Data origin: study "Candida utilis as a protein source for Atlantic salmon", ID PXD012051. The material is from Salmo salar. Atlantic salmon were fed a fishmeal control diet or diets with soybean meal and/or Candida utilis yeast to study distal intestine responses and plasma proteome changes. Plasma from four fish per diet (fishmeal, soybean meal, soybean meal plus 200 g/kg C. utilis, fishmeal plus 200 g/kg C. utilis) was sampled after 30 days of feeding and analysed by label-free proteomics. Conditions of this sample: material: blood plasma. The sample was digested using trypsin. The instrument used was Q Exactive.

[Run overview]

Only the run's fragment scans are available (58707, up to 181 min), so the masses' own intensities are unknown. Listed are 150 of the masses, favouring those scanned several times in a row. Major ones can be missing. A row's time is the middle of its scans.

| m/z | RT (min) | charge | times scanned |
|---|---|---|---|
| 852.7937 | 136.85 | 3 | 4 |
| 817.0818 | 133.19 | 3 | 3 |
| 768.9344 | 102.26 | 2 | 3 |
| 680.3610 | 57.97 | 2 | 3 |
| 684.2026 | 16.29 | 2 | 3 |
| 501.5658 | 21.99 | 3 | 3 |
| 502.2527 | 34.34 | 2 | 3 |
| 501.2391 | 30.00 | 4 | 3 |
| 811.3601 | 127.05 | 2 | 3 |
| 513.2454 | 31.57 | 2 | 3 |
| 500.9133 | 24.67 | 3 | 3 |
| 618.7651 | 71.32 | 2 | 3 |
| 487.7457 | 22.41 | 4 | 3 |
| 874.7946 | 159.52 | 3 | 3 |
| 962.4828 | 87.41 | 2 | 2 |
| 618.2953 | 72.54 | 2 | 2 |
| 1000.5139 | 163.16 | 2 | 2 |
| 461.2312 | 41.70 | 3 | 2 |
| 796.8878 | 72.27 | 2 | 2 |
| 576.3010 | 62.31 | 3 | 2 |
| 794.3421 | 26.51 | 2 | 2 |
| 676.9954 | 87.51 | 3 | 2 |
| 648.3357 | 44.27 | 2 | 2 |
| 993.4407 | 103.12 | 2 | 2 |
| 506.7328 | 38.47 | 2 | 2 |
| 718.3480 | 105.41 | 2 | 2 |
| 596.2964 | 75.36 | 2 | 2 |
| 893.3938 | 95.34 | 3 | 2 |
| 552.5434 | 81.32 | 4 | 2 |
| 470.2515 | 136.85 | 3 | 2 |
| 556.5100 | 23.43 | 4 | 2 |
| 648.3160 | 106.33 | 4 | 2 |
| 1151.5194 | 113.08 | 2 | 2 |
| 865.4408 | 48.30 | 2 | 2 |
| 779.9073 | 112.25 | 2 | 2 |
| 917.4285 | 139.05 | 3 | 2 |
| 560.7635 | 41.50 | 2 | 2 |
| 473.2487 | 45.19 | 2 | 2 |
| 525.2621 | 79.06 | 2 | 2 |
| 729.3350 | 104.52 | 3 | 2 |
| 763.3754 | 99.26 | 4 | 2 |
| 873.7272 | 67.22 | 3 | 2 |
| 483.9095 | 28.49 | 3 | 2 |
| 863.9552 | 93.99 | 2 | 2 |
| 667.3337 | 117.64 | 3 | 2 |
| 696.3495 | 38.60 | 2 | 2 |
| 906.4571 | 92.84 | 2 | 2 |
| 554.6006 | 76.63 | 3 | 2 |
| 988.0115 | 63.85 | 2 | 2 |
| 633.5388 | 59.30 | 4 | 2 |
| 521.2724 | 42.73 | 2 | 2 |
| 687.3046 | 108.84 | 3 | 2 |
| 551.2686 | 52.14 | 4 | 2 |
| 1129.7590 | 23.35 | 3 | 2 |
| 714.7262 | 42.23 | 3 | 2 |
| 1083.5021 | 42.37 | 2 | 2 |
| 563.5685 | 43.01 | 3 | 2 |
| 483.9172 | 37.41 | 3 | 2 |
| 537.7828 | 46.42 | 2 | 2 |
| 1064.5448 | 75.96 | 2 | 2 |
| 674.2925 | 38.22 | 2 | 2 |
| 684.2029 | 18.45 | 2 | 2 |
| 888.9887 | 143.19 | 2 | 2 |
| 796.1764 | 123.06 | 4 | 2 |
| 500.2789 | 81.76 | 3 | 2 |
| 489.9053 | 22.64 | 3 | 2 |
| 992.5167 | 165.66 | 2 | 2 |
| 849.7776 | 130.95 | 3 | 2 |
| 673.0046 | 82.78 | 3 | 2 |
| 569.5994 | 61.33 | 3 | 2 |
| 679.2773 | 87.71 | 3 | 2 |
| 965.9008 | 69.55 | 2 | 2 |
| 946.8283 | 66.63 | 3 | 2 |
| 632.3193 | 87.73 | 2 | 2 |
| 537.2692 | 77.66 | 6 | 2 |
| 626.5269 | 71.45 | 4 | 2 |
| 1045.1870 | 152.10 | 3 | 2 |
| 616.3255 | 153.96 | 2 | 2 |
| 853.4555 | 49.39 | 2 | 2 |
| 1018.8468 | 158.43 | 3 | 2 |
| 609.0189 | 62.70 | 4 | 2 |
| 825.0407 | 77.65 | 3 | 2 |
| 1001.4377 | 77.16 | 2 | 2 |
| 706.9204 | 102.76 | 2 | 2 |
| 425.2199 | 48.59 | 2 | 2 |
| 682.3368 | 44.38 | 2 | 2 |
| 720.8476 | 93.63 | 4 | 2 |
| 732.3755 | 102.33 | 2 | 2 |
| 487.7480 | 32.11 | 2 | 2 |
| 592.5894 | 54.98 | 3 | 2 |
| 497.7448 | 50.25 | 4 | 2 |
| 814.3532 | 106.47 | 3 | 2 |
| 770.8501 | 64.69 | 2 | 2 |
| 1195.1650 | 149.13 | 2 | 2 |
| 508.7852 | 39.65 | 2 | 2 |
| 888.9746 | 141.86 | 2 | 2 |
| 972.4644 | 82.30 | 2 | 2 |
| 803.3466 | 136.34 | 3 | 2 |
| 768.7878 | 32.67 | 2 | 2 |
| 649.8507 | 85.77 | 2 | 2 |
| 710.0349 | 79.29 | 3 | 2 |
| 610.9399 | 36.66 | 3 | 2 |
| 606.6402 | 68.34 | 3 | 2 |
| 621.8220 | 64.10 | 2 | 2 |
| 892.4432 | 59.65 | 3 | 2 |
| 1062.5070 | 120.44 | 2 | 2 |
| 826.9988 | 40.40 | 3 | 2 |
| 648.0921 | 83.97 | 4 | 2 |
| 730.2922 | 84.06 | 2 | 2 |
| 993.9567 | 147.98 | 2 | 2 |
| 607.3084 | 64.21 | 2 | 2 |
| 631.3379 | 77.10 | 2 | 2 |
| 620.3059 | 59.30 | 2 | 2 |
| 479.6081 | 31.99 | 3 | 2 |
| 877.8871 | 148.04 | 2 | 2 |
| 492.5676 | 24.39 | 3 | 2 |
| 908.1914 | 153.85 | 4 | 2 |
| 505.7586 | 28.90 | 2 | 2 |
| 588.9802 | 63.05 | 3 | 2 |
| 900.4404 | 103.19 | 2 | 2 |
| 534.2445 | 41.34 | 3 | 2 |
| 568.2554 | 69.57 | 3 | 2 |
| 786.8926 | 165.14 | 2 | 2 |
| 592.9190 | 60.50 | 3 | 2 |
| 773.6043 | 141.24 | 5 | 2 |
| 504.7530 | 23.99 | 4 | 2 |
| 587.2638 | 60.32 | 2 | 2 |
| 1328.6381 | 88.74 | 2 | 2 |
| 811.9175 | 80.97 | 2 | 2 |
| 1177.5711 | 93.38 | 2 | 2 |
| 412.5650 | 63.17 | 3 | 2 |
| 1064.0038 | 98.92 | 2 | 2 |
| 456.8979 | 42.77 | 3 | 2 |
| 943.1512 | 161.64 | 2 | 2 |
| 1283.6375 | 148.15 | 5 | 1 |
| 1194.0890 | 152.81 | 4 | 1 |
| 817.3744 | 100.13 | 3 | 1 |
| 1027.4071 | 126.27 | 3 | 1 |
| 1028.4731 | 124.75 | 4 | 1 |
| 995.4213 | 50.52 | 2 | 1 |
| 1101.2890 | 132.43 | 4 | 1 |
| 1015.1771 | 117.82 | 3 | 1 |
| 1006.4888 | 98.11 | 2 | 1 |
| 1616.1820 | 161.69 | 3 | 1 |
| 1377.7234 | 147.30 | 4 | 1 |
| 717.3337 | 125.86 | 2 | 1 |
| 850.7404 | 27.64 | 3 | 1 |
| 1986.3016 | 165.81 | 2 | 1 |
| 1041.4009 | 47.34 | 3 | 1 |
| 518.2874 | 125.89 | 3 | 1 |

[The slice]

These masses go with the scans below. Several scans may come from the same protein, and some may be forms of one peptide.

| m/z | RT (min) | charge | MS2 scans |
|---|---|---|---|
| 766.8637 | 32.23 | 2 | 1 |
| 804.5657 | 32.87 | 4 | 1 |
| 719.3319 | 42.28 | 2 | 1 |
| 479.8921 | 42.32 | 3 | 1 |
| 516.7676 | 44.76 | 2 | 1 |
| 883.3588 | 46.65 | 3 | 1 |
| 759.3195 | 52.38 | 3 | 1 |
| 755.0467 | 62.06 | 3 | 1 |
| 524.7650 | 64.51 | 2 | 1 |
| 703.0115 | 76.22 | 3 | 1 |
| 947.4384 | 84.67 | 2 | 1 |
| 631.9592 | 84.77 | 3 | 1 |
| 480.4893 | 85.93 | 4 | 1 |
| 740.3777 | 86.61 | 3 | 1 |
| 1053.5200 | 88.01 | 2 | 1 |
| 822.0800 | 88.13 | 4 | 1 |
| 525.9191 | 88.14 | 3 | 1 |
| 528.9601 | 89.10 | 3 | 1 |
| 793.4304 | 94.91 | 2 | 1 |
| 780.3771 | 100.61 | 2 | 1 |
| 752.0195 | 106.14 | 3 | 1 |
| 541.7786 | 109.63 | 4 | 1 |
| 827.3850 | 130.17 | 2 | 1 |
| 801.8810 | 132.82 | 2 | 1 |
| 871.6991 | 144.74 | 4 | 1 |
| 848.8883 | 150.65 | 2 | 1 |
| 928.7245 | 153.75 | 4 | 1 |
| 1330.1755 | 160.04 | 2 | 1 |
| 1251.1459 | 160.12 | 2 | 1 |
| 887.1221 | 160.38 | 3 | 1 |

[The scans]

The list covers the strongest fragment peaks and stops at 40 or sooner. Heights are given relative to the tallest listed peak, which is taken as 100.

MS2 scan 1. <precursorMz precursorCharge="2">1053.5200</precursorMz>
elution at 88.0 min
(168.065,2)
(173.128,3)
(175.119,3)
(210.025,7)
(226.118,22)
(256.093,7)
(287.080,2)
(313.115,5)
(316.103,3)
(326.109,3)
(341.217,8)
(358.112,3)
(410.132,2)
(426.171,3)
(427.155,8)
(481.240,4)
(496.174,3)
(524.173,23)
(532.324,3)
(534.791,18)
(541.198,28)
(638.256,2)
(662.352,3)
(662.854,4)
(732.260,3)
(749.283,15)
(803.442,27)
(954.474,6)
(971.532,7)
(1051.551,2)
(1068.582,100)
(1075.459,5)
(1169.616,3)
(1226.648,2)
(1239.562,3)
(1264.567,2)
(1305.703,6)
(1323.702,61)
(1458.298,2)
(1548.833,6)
Candidate: TNGGNNPQPGTPPAPSSPFLR
Confidence in the match: 90%
What each peak is: 1068.582 is y10, 1323.702 is y13, 541.198 is b6-NH3, 803.442 is y7, 226.118 is int. PQ, 534.791 is y10²⁺, 427.155 is b5-NH3, 971.532 is y9, 256.093 is b3-NH3, 1305.703 is y13-H2O, 1548.833 is y15, 313.115 is b4-NH3, 662.854 is y13²⁺ iso1, 481.240 is int. PQPGT, 1169.616 is y11, 662.352 is y13²⁺, 426.171 is b5-H2O, 175.119 is y1, 532.324 is y4, 638.256 is b7-NH3, 1226.648 is y12, 1051.551 is y10-NH3

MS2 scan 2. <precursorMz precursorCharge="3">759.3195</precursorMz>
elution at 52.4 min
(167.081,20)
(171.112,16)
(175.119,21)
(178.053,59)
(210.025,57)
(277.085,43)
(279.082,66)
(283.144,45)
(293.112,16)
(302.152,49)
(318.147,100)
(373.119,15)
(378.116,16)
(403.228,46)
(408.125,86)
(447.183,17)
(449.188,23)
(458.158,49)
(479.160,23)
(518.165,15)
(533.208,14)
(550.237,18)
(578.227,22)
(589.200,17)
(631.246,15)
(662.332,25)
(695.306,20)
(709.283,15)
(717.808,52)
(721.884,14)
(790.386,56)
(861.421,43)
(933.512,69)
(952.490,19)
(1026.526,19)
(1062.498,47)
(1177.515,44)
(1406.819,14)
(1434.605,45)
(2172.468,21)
Candidate: LC[Carbamidomethyl]GN[Deamidated]GQPNPC[Carbamidomethyl]DSNAQC[Carbamidomethyl]VVER
Confidence in the match: 85%
What each peak is: 790.386 is y6, 717.808 is y12²⁺, 1062.498 is y9, 403.228 is y3, 1434.605 is y12, 1177.515 is y10, 861.421 is y7, 662.332 is y5, 175.119 is y1, 631.246 is b6, 373.119 is int. PC[Carbamidomethyl]D

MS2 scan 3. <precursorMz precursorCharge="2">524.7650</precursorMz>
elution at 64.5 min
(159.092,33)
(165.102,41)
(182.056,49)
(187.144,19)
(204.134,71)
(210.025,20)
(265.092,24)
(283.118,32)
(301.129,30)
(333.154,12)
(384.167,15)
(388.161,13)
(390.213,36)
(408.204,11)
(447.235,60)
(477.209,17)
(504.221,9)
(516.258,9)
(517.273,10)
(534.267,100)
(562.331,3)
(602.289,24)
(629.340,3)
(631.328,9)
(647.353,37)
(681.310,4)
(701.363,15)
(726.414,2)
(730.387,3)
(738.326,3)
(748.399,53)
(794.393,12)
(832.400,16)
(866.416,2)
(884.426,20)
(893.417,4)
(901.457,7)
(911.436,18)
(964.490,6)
Candidate: FH[Oxidation]TLSGWGK
Confidence in the match: 90%
What each peak is: 534.267 is y5, 204.134 is y2, 447.235 is y4, 748.399 is y7, 647.353 is y6, 390.213 is y3, 159.092 is imm. W, 283.118 is b2-H2O, 301.129 is b2, 602.289 is b5, 884.426 is y8-NH3, 384.167 is b3-H2O, 388.161 is int. SGWG, 901.457 is y8, 730.387 is y7-H2O, 629.340 is y6-H2O

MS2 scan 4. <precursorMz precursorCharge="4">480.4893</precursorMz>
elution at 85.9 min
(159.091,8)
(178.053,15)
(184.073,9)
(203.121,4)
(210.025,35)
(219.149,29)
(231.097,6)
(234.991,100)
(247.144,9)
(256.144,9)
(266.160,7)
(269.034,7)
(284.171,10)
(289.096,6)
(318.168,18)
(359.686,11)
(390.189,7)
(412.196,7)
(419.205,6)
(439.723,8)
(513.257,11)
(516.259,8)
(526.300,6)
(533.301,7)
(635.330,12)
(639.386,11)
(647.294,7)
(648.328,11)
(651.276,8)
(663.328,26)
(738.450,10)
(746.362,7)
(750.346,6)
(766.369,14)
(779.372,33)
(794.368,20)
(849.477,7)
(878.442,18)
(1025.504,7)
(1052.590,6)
Candidate: FDRPFMVFVMDRETK isolated at M+1
Confidence in the match: 99%
What each peak is: 779.372 is y6, 663.328 is b5, 794.368 is b6, 878.442 is y7, 766.369 is a6, 635.330 is a5, 648.328 is y5, 513.257 is y8²⁺, 439.723 is y7²⁺, 516.259 is b4, 1025.504 is y8, 390.189 is y6²⁺, 533.301 is y4, 419.205 is b3

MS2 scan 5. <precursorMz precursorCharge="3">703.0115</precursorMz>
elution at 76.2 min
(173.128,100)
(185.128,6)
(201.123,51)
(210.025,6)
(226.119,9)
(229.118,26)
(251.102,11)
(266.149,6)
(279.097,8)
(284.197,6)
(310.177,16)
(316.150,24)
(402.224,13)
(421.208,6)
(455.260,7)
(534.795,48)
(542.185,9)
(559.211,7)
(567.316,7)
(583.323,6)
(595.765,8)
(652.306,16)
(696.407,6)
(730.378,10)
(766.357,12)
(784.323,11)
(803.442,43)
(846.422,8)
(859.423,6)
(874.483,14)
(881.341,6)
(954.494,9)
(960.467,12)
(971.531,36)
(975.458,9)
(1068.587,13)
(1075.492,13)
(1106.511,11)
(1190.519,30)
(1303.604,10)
Against scan 1, this peptide measures about 0.99 Da heavier. Shared peaks include that scan's y7, y9, y10 and y10²⁺.
Candidate: TN[Deamidated]GGNNPQPGTPPAPSSPFLR
Confidence in the match: 70%
Other possibilities: TNGGNN[Deamidated]PQPGTPPAPSSPFLR [5%]; TNGGN[Deamidated]NPQPGTPPAPSSPFLR [5%]
What each peak is under the best match: 534.795 is y10²⁺, 803.442 is y7, 971.531 is y9, 874.483 is y8, 402.224 is y7²⁺, 1068.587 is y10, 784.323 is b8, 542.185 is b6-NH3, 559.211 is b6, 266.149 is int. PPA

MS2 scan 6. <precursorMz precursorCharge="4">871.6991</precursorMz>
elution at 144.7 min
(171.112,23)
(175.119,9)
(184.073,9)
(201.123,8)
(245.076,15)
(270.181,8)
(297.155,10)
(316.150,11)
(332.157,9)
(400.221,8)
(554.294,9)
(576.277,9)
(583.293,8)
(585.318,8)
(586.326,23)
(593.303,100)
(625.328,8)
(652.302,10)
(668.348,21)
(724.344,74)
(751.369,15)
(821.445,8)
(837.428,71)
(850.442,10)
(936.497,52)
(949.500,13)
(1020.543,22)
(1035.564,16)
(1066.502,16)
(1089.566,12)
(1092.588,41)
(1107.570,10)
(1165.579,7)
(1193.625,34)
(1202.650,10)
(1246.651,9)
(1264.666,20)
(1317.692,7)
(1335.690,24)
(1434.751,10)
Candidate: VAVSEVVHQASLDVDEAGVTAAAATGVVLMPFSSR
Confidence in the match: 99%
What each peak is: 593.303 is y5, 724.344 is y6, 837.428 is y7, 936.497 is y8, 1092.588 is y10, 1193.625 is y11, 1335.690 is b13, 171.112 is b2, 1020.543 is b10, 668.348 is b13²⁺, 1264.666 is y12, 1035.564 is y9, 245.076 is int. DE, 949.500 is b9, 1089.566 is b11-H2O, 316.150 is int. VSE, 1202.650 is b12-H2O, 1434.751 is b14, 1107.570 is b11, 297.155 is y5²⁺, 332.157 is y3-NH3, 1246.651 is y12-H2O, 175.119 is y1, 576.277 is y5-NH3, 554.294 is b11²⁺, 400.221 is int. QASL, 270.181 is b3, 585.318 is b6, 821.445 is b8, 201.123 is int. SL, 1317.692 is b13-H2O

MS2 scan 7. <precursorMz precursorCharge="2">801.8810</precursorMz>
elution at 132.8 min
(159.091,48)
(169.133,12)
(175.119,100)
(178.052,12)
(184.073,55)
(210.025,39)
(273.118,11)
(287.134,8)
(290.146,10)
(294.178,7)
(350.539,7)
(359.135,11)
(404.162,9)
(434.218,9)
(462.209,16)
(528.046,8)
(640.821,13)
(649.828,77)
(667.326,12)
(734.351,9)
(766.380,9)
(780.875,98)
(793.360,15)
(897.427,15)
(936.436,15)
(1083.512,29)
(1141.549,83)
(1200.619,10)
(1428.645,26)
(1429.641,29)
Candidate: [Carbamyl]-FDRPFMVFVMDR
Confidence in the match: 90%
What each peak is: 175.119 is y1, 1141.549 is y9, 1083.512 is b8, 1429.641 is b11 iso1, 1428.645 is b11, 462.209 is b3, 897.427 is y7, 936.436 is b7, 793.360 is parent-NH3²⁺, 640.821 is y10-NH3²⁺, 667.326 is y5, 273.118 is y2-NH3, 290.146 is y2, 434.218 is a3, 404.162 is y3-NH3, 766.380 is y6

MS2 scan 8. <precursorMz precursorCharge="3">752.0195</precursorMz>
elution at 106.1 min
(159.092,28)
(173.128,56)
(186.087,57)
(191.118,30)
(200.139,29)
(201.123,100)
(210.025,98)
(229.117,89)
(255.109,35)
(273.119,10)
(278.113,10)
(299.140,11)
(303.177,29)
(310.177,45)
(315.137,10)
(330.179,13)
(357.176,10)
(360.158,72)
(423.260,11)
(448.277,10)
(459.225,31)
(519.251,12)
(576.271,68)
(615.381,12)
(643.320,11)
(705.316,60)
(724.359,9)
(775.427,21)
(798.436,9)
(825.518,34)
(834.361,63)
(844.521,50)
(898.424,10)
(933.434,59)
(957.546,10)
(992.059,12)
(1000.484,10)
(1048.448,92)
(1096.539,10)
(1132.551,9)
Candidate: DLMVVAGEYNIDVEEGSEQR isolated at M+1
Confidence in the match: 98%
What each peak is: 201.123 is a2, 1048.448 is y9, 229.117 is b2, 360.158 is b3, 576.271 is y5, 834.361 is y7, 705.316 is y6, 933.434 is y8, 459.225 is b4, 303.177 is y2, 519.251 is y4, 278.113 is int. YN, 357.176 is int. VAGE

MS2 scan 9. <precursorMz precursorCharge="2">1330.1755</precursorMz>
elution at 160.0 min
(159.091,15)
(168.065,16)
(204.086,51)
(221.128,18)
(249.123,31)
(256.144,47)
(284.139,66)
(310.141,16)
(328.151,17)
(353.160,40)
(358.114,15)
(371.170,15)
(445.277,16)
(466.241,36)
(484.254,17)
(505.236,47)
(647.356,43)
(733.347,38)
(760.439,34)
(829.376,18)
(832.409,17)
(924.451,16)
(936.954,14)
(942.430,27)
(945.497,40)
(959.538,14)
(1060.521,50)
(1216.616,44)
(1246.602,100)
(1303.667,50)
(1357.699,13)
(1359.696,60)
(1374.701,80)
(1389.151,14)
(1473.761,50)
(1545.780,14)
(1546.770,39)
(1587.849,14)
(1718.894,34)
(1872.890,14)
Candidate: TLEDPWSIMLVASEQAQLMANLAK
Confidence in the match: 90%
What each peak is: 1374.701 is y13, 1303.667 is y12, 1473.761 is y14, 1216.616 is y11, 647.356 is y6, 353.160 is int. PWS-H2O, 760.439 is y7, 829.376 is b7, 484.254 is int. PWSI, 924.451 is b8-H2O, 445.277 is y4, 159.091 is imm. W, 371.170 is int. PWS, 959.538 is y9, 1357.699 is y13-NH3

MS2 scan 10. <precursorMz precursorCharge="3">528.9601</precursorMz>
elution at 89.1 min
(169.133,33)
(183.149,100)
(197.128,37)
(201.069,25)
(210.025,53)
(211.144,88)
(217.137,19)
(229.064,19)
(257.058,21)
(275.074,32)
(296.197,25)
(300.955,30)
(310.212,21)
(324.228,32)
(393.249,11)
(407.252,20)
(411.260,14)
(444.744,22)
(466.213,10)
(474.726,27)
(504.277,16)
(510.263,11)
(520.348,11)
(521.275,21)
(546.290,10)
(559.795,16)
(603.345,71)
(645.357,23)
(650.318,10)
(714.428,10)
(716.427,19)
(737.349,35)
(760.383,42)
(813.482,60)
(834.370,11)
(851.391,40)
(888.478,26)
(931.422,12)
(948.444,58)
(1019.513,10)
Candidate: LTVPILPNSEC[Carbamidomethyl]TLK
Confidence in the match: 90%
What each peak is: 948.444 is y8, 851.391 is y7, 197.128 is b2-H2O, 737.349 is y6, 324.228 is int. PIL, 474.726 is y8²⁺, 296.197 is b3-H2O, 521.275 is y4, 310.212 is int. VPI, 411.260 is b4, 931.422 is y8-NH3, 393.249 is b4-H2O, 834.370 is y7-NH3, 650.318 is y5, 466.213 is y8-NH3²⁺

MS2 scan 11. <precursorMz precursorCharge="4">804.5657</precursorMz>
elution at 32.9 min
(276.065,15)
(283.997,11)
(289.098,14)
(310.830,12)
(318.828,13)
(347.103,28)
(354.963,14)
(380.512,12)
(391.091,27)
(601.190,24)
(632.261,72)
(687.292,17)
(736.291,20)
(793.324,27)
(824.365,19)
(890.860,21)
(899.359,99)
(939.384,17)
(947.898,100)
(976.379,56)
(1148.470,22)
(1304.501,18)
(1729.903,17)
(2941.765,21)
Candidate: QVC[Carbamidomethyl]DDIDEC[Carbamidomethyl]QGPPDNGGC[Carbamidomethyl]TANSHC[Carbamidomethyl]HNTR isolated at M+1
Confidence in the match: 85%
What each peak is: 947.898 is y17²⁺, 899.359 is y16²⁺, 632.261 is y17³⁺, 976.379 is y18²⁺, 391.091 is int. C[Carbamidomethyl]DD, 793.324 is y14²⁺, 601.190 is b5-NH3, 890.860 is y16-NH3²⁺, 736.291 is y13²⁺, 824.365 is y6, 939.384 is y17-NH3²⁺, 687.292 is y5, 276.065 is int. C[Carbamidomethyl]D, 289.098 is int. C[Carbamidomethyl]Q

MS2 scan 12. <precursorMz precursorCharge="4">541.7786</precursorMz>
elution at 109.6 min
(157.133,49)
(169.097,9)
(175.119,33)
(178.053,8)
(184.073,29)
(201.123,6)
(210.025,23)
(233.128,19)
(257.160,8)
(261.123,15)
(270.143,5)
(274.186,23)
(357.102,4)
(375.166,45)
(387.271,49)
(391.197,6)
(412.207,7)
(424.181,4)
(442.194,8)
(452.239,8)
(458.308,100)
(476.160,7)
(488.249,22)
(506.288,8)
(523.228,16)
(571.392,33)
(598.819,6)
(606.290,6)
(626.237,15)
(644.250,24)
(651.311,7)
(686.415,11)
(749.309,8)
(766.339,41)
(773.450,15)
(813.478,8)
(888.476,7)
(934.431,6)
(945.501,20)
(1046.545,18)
Candidate: AIPYNLYDPATGDSDIALVR
Confidence in the match: 99%
What each peak is: 458.308 is y4, 157.133 is a2, 387.271 is y3, 375.166 is int. PYN, 766.339 is int. PYNLYD, 175.119 is y1, 571.392 is y5, 274.186 is y2, 488.249 is int. IPYN, 945.501 is y9, 233.128 is int. PY-CO, 1046.545 is y10, 261.123 is int. PY, 773.450 is y7, 686.415 is y6, 169.097 is int. PA, 442.194 is int. PATGD, 257.160 is y2-NH3, 651.311 is int. PYNLY, 888.476 is y8, 391.197 is int. YNL, 598.819 is y12-H2O²⁺, 270.143 is int. PAT

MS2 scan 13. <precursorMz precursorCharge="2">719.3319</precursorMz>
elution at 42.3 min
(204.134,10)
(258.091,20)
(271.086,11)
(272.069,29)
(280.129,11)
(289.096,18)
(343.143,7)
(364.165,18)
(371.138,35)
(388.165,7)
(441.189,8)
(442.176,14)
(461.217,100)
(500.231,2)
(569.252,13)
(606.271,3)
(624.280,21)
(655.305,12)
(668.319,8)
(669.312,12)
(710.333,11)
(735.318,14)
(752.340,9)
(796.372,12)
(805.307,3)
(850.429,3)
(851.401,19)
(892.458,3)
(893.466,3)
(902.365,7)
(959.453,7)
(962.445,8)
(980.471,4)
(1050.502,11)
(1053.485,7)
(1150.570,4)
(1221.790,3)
Candidate: QC[Carbamidomethyl]VAQVQYPC[Carbamidomethyl]GK
Confidence in the match: 99%
What each peak is: 461.217 is y4, 371.138 is b3-NH3, 272.069 is b2-NH3, 624.280 is y5, 258.091 is int. PC[Carbamidomethyl], 851.401 is y7, 289.096 is b2, 364.165 is y3, 735.318 is y6-NH3, 442.176 is b4-NH3, 569.252 is b5-H2O, 655.305 is y11²⁺, 796.372 is b7-H2O, 1050.502 is y9, 271.086 is b2-H2O, 710.333 is parent-H2O²⁺, 204.134 is y2, 752.340 is y6, 441.189 is b4-H2O, 668.319 is b6-H2O, 962.445 is y8-NH3, 388.165 is b3

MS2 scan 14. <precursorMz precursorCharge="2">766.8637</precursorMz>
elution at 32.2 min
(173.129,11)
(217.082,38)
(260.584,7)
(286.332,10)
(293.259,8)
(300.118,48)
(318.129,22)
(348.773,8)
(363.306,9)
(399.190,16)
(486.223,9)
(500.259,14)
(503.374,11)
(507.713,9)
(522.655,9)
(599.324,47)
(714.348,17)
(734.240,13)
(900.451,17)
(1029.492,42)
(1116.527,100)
Candidate: TDTVSESVDVHTSR
Confidence in the match: 99%
What each peak is: 1116.527 is y10, 300.118 is b3-H2O, 599.324 is y5, 1029.492 is y9, 217.082 is b2, 318.129 is b3, 714.348 is y6, 900.451 is y8, 399.190 is b4-H2O, 500.259 is y4, 486.223 is b5-H2O

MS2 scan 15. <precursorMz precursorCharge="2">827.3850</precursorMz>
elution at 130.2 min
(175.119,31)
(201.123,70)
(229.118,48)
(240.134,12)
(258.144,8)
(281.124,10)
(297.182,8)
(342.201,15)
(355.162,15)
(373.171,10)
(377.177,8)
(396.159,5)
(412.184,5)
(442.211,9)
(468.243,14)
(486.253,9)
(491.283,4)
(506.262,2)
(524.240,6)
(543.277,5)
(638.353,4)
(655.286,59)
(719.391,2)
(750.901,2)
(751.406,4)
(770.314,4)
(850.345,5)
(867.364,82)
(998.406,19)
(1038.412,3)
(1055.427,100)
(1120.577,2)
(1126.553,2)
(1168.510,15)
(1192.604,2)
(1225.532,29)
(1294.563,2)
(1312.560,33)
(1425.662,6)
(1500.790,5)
Candidate: DILSGIGMPDMFSDR
Confidence in the match: 99%
What each peak is: 1055.427 is y9, 867.364 is y7, 201.123 is a2, 655.286 is y5, 229.118 is b2, 1312.560 is y12, 175.119 is y1, 1225.532 is y11, 998.406 is y8, 342.201 is b3, 1168.510 is y10, 468.243 is b5-H2O, 240.134 is int. LSG-H2O, 486.253 is b5, 258.144 is int. LSG, 377.177 is y3, 850.345 is y7-NH3, 638.353 is b7-H2O, 770.314 is y6, 1294.563 is y12-H2O

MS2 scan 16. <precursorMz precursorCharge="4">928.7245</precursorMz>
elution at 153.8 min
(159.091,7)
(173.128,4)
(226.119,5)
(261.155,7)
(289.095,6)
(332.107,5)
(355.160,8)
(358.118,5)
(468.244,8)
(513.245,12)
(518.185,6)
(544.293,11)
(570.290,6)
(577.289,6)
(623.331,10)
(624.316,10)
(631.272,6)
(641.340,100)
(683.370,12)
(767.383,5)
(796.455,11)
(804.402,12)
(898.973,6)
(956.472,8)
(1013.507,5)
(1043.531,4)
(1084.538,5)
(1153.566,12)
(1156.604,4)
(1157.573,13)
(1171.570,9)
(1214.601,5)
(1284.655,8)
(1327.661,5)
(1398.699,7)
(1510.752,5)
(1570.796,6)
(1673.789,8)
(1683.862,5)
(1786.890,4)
Candidate: none found

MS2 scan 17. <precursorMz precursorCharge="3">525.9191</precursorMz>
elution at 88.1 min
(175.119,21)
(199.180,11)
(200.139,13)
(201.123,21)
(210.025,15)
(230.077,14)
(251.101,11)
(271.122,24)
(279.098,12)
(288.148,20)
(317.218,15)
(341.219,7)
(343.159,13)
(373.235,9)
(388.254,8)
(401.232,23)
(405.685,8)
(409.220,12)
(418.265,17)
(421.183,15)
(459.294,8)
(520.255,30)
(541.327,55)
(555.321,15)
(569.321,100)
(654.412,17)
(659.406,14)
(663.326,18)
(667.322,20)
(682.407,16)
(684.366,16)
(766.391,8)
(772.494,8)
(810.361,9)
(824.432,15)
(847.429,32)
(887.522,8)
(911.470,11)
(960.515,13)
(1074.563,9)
Compared with scan 7, the neutral mass is about 27.01 Da lighter. Recurring here: scan 7's y1, y5 and y6.
Candidate: FDRPFM[Oxidation]VFVMDR
Confidence in the match: 99%
What each peak is: 520.255 is y4, 175.119 is y1, 667.322 is y5, 663.326 is b5, 421.183 is y3, 810.361 is b6, 766.391 is y6, 405.685 is b6²⁺
Looks chimeric with: YDLSLAALGK, charge 2, m/z 525.80; its peaks: 279.098 is b2, 317.218 is y3, 388.254 is y4, 459.294 is y5, 659.406 is y7, 772.494 is y8, 887.522 is y9

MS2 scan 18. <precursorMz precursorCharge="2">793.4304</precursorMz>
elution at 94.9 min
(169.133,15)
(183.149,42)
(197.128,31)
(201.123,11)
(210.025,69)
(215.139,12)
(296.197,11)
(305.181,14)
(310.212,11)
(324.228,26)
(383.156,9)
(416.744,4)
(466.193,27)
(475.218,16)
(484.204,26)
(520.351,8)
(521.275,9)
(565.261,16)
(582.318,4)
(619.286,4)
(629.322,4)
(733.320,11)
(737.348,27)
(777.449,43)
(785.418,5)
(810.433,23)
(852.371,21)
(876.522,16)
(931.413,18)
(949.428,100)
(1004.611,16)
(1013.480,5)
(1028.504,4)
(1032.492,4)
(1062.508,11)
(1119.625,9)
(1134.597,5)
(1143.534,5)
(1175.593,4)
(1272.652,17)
Against scan 10, this peptide measures about 0.99 Da heavier. Shared peaks include that scan's y4 and y6. Moved by the same mass, divided by the ion's charge: that scan's y7 to 852.371, y8 to 949.428, y8²⁺ to 475.218.
Candidate: LTVPILPN[Deamidated]SEC[Carbamidomethyl]TLK
Confidence in the match: 99%
What each peak is: 949.428 is y8, 197.128 is b2-H2O, 737.348 is y6, 324.228 is int. PIL, 852.371 is y7, 931.413 is y8-H2O, 1272.652 is y11, 475.218 is y8²⁺, 215.139 is b2, 1062.508 is y9, 310.212 is int. VPI, 296.197 is b3-H2O, 521.275 is y4, 1175.593 is y10

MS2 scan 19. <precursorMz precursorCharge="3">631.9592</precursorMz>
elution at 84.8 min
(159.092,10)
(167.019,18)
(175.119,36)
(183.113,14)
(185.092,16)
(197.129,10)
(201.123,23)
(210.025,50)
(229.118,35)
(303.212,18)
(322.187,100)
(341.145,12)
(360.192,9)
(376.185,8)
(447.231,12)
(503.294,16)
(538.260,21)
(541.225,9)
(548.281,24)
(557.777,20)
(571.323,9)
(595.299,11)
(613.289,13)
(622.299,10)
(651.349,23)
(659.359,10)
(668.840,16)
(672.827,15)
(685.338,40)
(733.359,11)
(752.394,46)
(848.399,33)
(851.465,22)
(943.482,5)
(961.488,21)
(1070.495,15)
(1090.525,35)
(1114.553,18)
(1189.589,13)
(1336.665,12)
Candidate: IDNC[Carbamidomethyl]PENAEVTLTDFR
Confidence in the match: 90%
What each peak is: 322.187 is y2, 752.394 is y6, 175.119 is y1, 229.118 is b2, 201.123 is a2, 651.349 is y5, 851.465 is y7, 538.260 is y4, 341.145 is int. PEN, 541.225 is int. PENAE

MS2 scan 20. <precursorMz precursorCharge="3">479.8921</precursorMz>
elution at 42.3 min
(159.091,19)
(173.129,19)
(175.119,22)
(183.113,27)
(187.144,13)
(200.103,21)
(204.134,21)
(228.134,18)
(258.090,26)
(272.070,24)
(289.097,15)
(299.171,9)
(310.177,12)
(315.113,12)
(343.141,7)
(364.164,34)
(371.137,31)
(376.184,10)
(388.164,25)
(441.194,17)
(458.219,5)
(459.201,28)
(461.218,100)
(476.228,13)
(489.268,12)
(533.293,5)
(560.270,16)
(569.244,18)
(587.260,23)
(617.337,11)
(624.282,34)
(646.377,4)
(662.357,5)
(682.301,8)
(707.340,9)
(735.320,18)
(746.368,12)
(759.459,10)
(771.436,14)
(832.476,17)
The same neutral mass as scan 13, in a different charge state and at about the same time. Shared peaks include that scan's b2, b3, y2, y3, y4 and y5.
Candidate: QC[Carbamidomethyl]VAQVQYPC[Carbamidomethyl]GK
Confidence in the match: 99%
What each peak is: 461.218 is y4, 364.164 is y3, 624.282 is y5, 371.137 is b3-NH3, 459.201 is b4, 258.090 is int. PC[Carbamidomethyl], 388.164 is b3, 272.070 is b2-NH3, 587.260 is b5, 204.134 is y2, 200.103 is int. AQ, 735.320 is y6-NH3, 569.244 is b5-H2O, 228.134 is int. QV, 441.194 is b4-H2O, 289.097 is b2, 315.113 is int. PC[Carbamidomethyl]G, 299.171 is int. VAQ

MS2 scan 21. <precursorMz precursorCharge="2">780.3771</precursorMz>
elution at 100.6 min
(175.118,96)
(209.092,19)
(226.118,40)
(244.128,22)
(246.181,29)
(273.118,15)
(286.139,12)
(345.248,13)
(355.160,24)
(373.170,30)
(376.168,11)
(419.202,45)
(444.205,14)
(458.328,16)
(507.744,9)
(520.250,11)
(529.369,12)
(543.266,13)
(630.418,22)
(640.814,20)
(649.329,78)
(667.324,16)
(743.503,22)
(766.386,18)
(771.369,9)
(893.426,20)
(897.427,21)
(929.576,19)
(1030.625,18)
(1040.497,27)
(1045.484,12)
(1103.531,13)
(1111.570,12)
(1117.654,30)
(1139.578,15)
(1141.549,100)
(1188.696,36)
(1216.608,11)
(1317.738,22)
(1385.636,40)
Compared with scan 17, the neutral mass is about 16.00 Da lighter. Shared peaks include that scan's y1, y4, y5 and y6.
Candidate: FDRPFMVFVMDR
Confidence in the match: 99%
What each peak is: 1141.549 is y9, 175.118 is y1, 649.329 is y10²⁺, 419.202 is b3, 1385.636 is b11, 1040.497 is b8, 897.427 is y7, 640.814 is y10-NH3²⁺, 893.426 is b7, 766.386 is y6, 667.324 is y5, 273.118 is y2-NH3, 1139.578 is b9, 1111.570 is a9, 376.168 is int. PFM, 520.250 is y4, 771.369 is parent-H2O²⁺
Looks chimeric with: DKEASTWLTALVVK, charge 2, m/z 780.93; its peaks: 244.128 is b2, 246.181 is y2, 345.248 is y3, 373.170 is b3, 444.205 is b4, 529.369 is y5, 630.418 is y6, 743.503 is y7, 929.576 is y8, 1030.625 is y9, 1103.531 is b10, 1117.654 is y10, 1188.696 is y11, 1317.738 is y12

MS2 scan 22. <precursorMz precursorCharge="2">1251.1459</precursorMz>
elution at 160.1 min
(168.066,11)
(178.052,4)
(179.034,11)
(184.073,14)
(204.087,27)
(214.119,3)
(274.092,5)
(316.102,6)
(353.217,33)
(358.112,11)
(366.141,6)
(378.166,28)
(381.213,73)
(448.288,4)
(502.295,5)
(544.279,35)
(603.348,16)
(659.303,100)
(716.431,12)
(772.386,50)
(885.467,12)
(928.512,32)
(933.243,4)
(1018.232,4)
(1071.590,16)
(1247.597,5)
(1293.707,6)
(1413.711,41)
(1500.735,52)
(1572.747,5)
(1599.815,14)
Candidate: QGIVYDLLVSPDC[Carbamidomethyl]LPDLTQGGLK
Confidence in the match: 90%
What each peak is: 659.303 is b6-NH3, 381.213 is b4-NH3, 1500.735 is y14, 772.386 is b7-NH3, 1413.711 is y13, 544.279 is b5-NH3, 928.512 is y9, 378.166 is int. VYD, 603.348 is y6, 1071.590 is b10-NH3, 1599.815 is y15, 716.431 is y7, 885.467 is b8-NH3, 502.295 is y5

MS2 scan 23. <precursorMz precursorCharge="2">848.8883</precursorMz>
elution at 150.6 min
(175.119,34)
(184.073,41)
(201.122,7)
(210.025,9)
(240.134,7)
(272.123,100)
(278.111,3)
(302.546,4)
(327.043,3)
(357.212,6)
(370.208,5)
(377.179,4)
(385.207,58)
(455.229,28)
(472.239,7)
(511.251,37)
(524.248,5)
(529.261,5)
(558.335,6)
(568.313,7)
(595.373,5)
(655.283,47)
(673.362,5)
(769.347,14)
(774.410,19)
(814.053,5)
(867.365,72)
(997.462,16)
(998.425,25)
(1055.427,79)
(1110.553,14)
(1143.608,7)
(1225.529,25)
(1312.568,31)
Compared with scan 15, this peptide measures about 43.01 Da heavier. The peaks in common include scan 15's y1, y3, y5, y7, y9, y11 and y12. Shifted by that mass: that scan's b2 to 272.123, b3 to 385.207, b5 to 529.261.
Candidate: [Carbamyl]-DILSGIGMPDMFSDR
Confidence in the match: 90%
What each peak is: 272.123 is b2, 1055.427 is y9, 867.365 is y7, 385.207 is b3, 655.283 is y5, 511.251 is b5-H2O, 175.119 is y1, 1312.568 is y12, 1225.529 is y11, 472.239 is b4, 201.122 is int. LS, 357.212 is a3, 524.248 is y4, 529.261 is b5, 377.179 is y3

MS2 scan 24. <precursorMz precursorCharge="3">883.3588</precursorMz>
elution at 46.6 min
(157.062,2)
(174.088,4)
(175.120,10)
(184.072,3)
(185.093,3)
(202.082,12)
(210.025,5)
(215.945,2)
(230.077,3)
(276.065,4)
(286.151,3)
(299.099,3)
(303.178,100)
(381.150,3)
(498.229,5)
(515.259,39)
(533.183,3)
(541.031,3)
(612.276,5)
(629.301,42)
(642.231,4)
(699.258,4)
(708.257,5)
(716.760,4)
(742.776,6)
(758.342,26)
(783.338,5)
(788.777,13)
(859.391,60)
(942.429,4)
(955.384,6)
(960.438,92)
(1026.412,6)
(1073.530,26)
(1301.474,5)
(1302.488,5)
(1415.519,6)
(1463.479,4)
Candidate: NSDTDLHGDAC[Carbamidomethyl]DNC[Carbamidomethyl]LTTENPDQR
Confidence in the match: 99%
What each peak is: 303.178 is y2, 960.438 is y8, 859.391 is y7, 629.301 is y5, 515.259 is y4, 758.342 is y6, 1073.530 is y9, 202.082 is b2, 175.120 is y1, 1415.519 is b13, 1026.412 is b10, 955.384 is b9, 708.257 is b13²⁺, 783.338 is b7, 612.276 is y5-NH3, 1302.488 is b12 iso1, 498.229 is y4-NH3, 1301.474 is b12, 174.088 is a2, 699.258 is b13-H2O²⁺, 642.231 is b12-H2O²⁺, 942.429 is y8-H2O, 276.065 is int. C[Carbamidomethyl]D, 230.077 is int. DN, 286.151 is y2-NH3, 533.183 is b5, 184.072 is b2-H2O, 299.099 is b3-H2O, 381.150 is int. HGDA

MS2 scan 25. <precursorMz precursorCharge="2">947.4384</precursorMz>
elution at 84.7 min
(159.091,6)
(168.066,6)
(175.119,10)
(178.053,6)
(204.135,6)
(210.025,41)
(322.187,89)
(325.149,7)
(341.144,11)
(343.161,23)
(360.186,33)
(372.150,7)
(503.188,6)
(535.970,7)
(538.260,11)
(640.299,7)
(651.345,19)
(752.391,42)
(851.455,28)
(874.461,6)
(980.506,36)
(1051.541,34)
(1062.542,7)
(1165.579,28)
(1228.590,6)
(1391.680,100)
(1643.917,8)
Same neutral mass as scan 19, at another charge and at about the same time. The peaks in common include scan 19's y1, y2, y4, y5, y6 and y7.
Candidate: IDNC[Carbamidomethyl]PENAEVTLTDFR
Confidence in the match: 99%
What each peak is: 1391.680 is y12, 322.187 is y2, 752.391 is y6, 980.506 is y8, 1051.541 is y9, 1165.579 is y10, 851.455 is y7, 343.161 is b3, 651.345 is y5, 341.144 is int. PEN, 538.260 is y4, 175.119 is y1, 325.149 is b3-H2O, 503.188 is b4

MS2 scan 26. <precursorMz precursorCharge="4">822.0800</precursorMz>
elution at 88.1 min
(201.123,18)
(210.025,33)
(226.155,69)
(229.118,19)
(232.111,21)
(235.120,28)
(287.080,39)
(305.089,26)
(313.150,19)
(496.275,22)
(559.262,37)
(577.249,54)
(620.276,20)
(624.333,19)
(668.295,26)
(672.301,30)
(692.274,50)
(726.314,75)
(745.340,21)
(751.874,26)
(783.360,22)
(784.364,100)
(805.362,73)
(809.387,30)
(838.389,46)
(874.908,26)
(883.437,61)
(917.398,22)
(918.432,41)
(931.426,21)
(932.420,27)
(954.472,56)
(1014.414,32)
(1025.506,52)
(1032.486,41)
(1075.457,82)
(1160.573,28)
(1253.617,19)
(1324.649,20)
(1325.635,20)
Candidate: DTDKDGLGDDC[Carbamidomethyl]DDDMDGDGLKNILDNC[Carbamidomethyl]QR
Confidence in the match: 90%
What each peak is: 805.362 is y6, 577.249 is y4, 692.274 is y5, 918.432 is y7, 1032.486 is y8, 1014.414 is b10-H2O, 809.387 is y14²⁺, 1160.573 is y9, 932.420 is y16²⁺, 874.908 is y15²⁺, 751.874 is y13²⁺, 917.398 is b9, 232.111 is y3²⁺, 745.340 is b7

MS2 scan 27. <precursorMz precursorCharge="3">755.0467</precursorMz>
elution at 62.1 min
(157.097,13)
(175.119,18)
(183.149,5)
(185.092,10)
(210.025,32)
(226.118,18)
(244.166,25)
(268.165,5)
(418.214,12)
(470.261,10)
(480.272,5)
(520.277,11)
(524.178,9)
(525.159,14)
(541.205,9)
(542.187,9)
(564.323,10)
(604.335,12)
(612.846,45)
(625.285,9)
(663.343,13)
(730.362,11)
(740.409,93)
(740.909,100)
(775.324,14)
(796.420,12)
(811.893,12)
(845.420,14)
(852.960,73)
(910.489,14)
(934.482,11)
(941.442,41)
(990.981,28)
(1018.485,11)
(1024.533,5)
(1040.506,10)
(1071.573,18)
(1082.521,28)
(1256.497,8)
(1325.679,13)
Candidate: TNGGNN[Deamidated]PQPGTPPAPSSPFLRR
Confidence in the match: 65%
Other possibilities: TN[Deamidated]GGNNPQPGTPPAPSSPFLRR [15%]; TNGGN[Deamidated]NPQPGTPPAPSSPFLRR [5%]
What each peak is under the best match: 740.909 is y14²⁺ iso1, 740.409 is y14²⁺, 852.960 is y16²⁺, 612.846 is y11²⁺, 175.119 is y1, 910.489 is y17²⁺, 604.335 is y11-NH3²⁺, 564.323 is y10²⁺, 542.187 is b6-NH3, 541.205 is b6-H2O, 480.272 is y8²⁺, 1024.533 is y20²⁺

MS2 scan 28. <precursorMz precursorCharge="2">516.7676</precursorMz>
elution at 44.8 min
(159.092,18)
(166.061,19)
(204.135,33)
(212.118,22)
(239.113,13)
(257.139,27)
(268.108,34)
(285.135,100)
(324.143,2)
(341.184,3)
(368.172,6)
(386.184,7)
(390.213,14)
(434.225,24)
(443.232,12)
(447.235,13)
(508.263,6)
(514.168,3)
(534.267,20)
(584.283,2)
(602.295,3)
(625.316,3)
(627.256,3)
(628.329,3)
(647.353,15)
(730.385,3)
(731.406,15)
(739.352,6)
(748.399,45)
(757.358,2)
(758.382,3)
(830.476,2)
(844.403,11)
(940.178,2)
Relative to scan 3, this peptide measures about 15.99 Da lighter. Recurring here: scan 3's y2, y3, y4, y5, y6 and y7. Moved by the same mass: scan 3's b2 to 285.135.
Candidate: FHTLSGWGK
Confidence in the match: 99%
What each peak is: 285.135 is b2, 748.399 is y7, 204.135 is y2, 257.139 is a2, 434.225 is y8-H2O²⁺, 534.267 is y5, 159.092 is imm. W, 647.353 is y6, 390.213 is y3, 447.235 is y4, 239.113 is int. HT, 443.232 is y8²⁺, 386.184 is b3, 368.172 is b3-H2O, 730.385 is y7-H2O, 625.316 is b6-H2O

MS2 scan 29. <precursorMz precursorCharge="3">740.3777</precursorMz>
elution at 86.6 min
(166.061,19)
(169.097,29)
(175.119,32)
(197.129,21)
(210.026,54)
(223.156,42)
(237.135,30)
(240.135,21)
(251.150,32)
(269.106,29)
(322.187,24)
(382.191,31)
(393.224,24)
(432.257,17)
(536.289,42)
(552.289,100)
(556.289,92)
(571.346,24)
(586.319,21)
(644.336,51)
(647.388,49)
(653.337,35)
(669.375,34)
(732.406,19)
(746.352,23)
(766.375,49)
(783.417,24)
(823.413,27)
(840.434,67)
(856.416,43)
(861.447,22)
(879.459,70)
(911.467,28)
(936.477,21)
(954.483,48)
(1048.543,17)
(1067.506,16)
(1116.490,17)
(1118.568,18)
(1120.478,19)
Candidate: LAHTVDELPAAFGMLTPGHNK
Confidence in the match: 90%
What each peak is: 552.289 is y5, 879.459 is b8, 766.375 is b7, 954.483 is y9, 653.337 is y6, 911.467 is b18²⁺, 322.187 is b3, 861.447 is b8-H2O, 240.135 is int. PAA, 936.477 is y9-H2O

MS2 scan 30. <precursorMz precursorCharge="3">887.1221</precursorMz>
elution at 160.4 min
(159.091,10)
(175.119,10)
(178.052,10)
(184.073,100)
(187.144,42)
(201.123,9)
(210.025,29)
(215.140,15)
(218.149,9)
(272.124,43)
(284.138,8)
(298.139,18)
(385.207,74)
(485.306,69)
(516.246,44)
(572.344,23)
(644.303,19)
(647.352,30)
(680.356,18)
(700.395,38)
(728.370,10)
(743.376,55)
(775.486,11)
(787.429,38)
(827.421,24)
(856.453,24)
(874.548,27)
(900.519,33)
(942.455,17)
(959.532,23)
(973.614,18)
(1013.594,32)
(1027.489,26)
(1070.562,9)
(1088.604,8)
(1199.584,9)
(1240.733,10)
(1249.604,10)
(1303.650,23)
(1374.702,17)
Same neutral mass as scan 9, in a different charge state and at about the same time. Recurring here: that scan's y6, y9 and y13.
Candidate: TLEDPWSIMLVASEQAQLMANLAK
Confidence in the match: 90%
What each peak is: 187.144 is a2, 647.352 is y6, 959.532 is y9, 1374.702 is y13, 942.455 is b8, 215.140 is b2, 159.091 is imm. W, 201.123 is y2-NH3, 218.149 is y2, 1070.562 is y10-NH3

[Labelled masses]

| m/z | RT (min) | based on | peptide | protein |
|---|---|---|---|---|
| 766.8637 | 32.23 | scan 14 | TDTVSESVDVHTSR | si:ch211-183d21.1 |
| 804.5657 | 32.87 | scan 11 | QVC[Carbamidomethyl]DDIDEC[Carbamidomethyl]QGPPDNGGC[Carbamidomethyl]TANSHC[Carbamidomethyl]HNTR isolated at M+1 | thbs4a |
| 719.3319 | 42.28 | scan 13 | QC[Carbamidomethyl]VAQVQYPC[Carbamidomethyl]GK | f7i |
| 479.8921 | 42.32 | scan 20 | QC[Carbamidomethyl]VAQVQYPC[Carbamidomethyl]GK | f7i |
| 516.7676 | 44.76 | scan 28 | FHTLSGWGK | f7i |
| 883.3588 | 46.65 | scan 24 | NSDTDLHGDAC[Carbamidomethyl]DNC[Carbamidomethyl]LTTENPDQR | thbs4a |
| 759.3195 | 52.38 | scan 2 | LC[Carbamidomethyl]GN[Deamidated]GQPNPC[Carbamidomethyl]DSNAQC[Carbamidomethyl]VVER | thbs4a |
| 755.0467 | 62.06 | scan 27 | TNGGNN[Deamidated]PQPGTPPAPSSPFLRR (site uncertain) | f7i |
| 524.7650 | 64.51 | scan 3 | FH[Oxidation]TLSGWGK | f7i |
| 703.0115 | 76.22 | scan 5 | TN[Deamidated]GGNNPQPGTPPAPSSPFLR (site uncertain) | f7i |
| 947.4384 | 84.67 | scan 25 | IDNC[Carbamidomethyl]PENAEVTLTDFR | thbs4a |
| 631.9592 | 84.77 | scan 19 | IDNC[Carbamidomethyl]PENAEVTLTDFR | thbs4a |
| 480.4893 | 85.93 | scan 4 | FDRPFMVFVMDRETK isolated at M+1 | Thyroxine-binding globulin (A0A1S3PJY5) |
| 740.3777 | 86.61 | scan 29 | LAHTVDELPAAFGMLTPGHNK | thbs4a |
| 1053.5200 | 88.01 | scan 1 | TNGGNNPQPGTPPAPSSPFLR | f7i |
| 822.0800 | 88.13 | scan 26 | DTDKDGLGDDC[Carbamidomethyl]DDDMDGDGLKNILDNC[Carbamidomethyl]QR | thbs4a |
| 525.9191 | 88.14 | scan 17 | FDRPFM[Oxidation]VFVMDR | Thyroxine-binding globulin (A0A1S3PJY5) |
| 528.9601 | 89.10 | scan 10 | LTVPILPNSEC[Carbamidomethyl]TLK | f7i |
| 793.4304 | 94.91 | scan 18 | LTVPILPN[Deamidated]SEC[Carbamidomethyl]TLK | f7i |
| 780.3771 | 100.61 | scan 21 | FDRPFMVFVMDR | Thyroxine-binding globulin (A0A1S3PJY5) |
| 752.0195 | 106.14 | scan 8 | DLMVVAGEYNIDVEEGSEQR isolated at M+1 | f7i |
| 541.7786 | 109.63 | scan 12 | AIPYNLYDPATGDSDIALVR | f7i |
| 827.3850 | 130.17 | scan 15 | DILSGIGMPDMFSDR | Thyroxine-binding globulin (A0A1S3PJY5) |
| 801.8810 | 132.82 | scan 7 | [Carbamyl]-FDRPFMVFVMDR | Thyroxine-binding globulin (A0A1S3PJY5) |
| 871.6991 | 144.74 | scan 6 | VAVSEVVHQASLDVDEAGVTAAAATGVVLMPFSSR | Thyroxine-binding globulin (A0A1S3PJY5) |
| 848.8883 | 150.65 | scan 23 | [Carbamyl]-DILSGIGMPDMFSDR | Thyroxine-binding globulin (A0A1S3PJY5) |
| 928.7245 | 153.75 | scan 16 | unassigned | - |
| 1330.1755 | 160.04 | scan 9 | TLEDPWSIMLVASEQAQLMANLAK | Catechol O-methyltransferase domain-containing protein 1-like (A0A1S3N5N5) |
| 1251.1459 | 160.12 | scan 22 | QGIVYDLLVSPDC[Carbamidomethyl]LPDLTQGGLK | thbs4a |
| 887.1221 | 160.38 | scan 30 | TLEDPWSIMLVASEQAQLMANLAK | Catechol O-methyltransferase domain-containing protein 1-like (A0A1S3N5N5) |

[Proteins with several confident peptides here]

- Scans 1, 3, 5, 8, 10, 12, 13, 18, 20, 27 and 28: 7 peptides of Coagulation factor VIIi (f7i, A0ABM3D8P3). These scans cover residues 162-173, 237-256, 262-281, 312-320 and 322-357 of its 480 residues.
- Scans 2, 11, 19, 22, 24, 25, 26 and 29: 7 peptides of Thrombospondin-4a (thbs4a, A0A1S3PF42). These scans cover residues 24-46, 144-164, 364-391, 416-435, 526-577 and 705-720 of its 946 residues.
- Scans 4, 6, 7, 15, 17, 21 and 23: 4 peptides of Thyroxine-binding globulin (LOC106585699, A0A1S3PJY5). These scans cover residues 404-418, 430-464 and 471-485 of its 499 residues.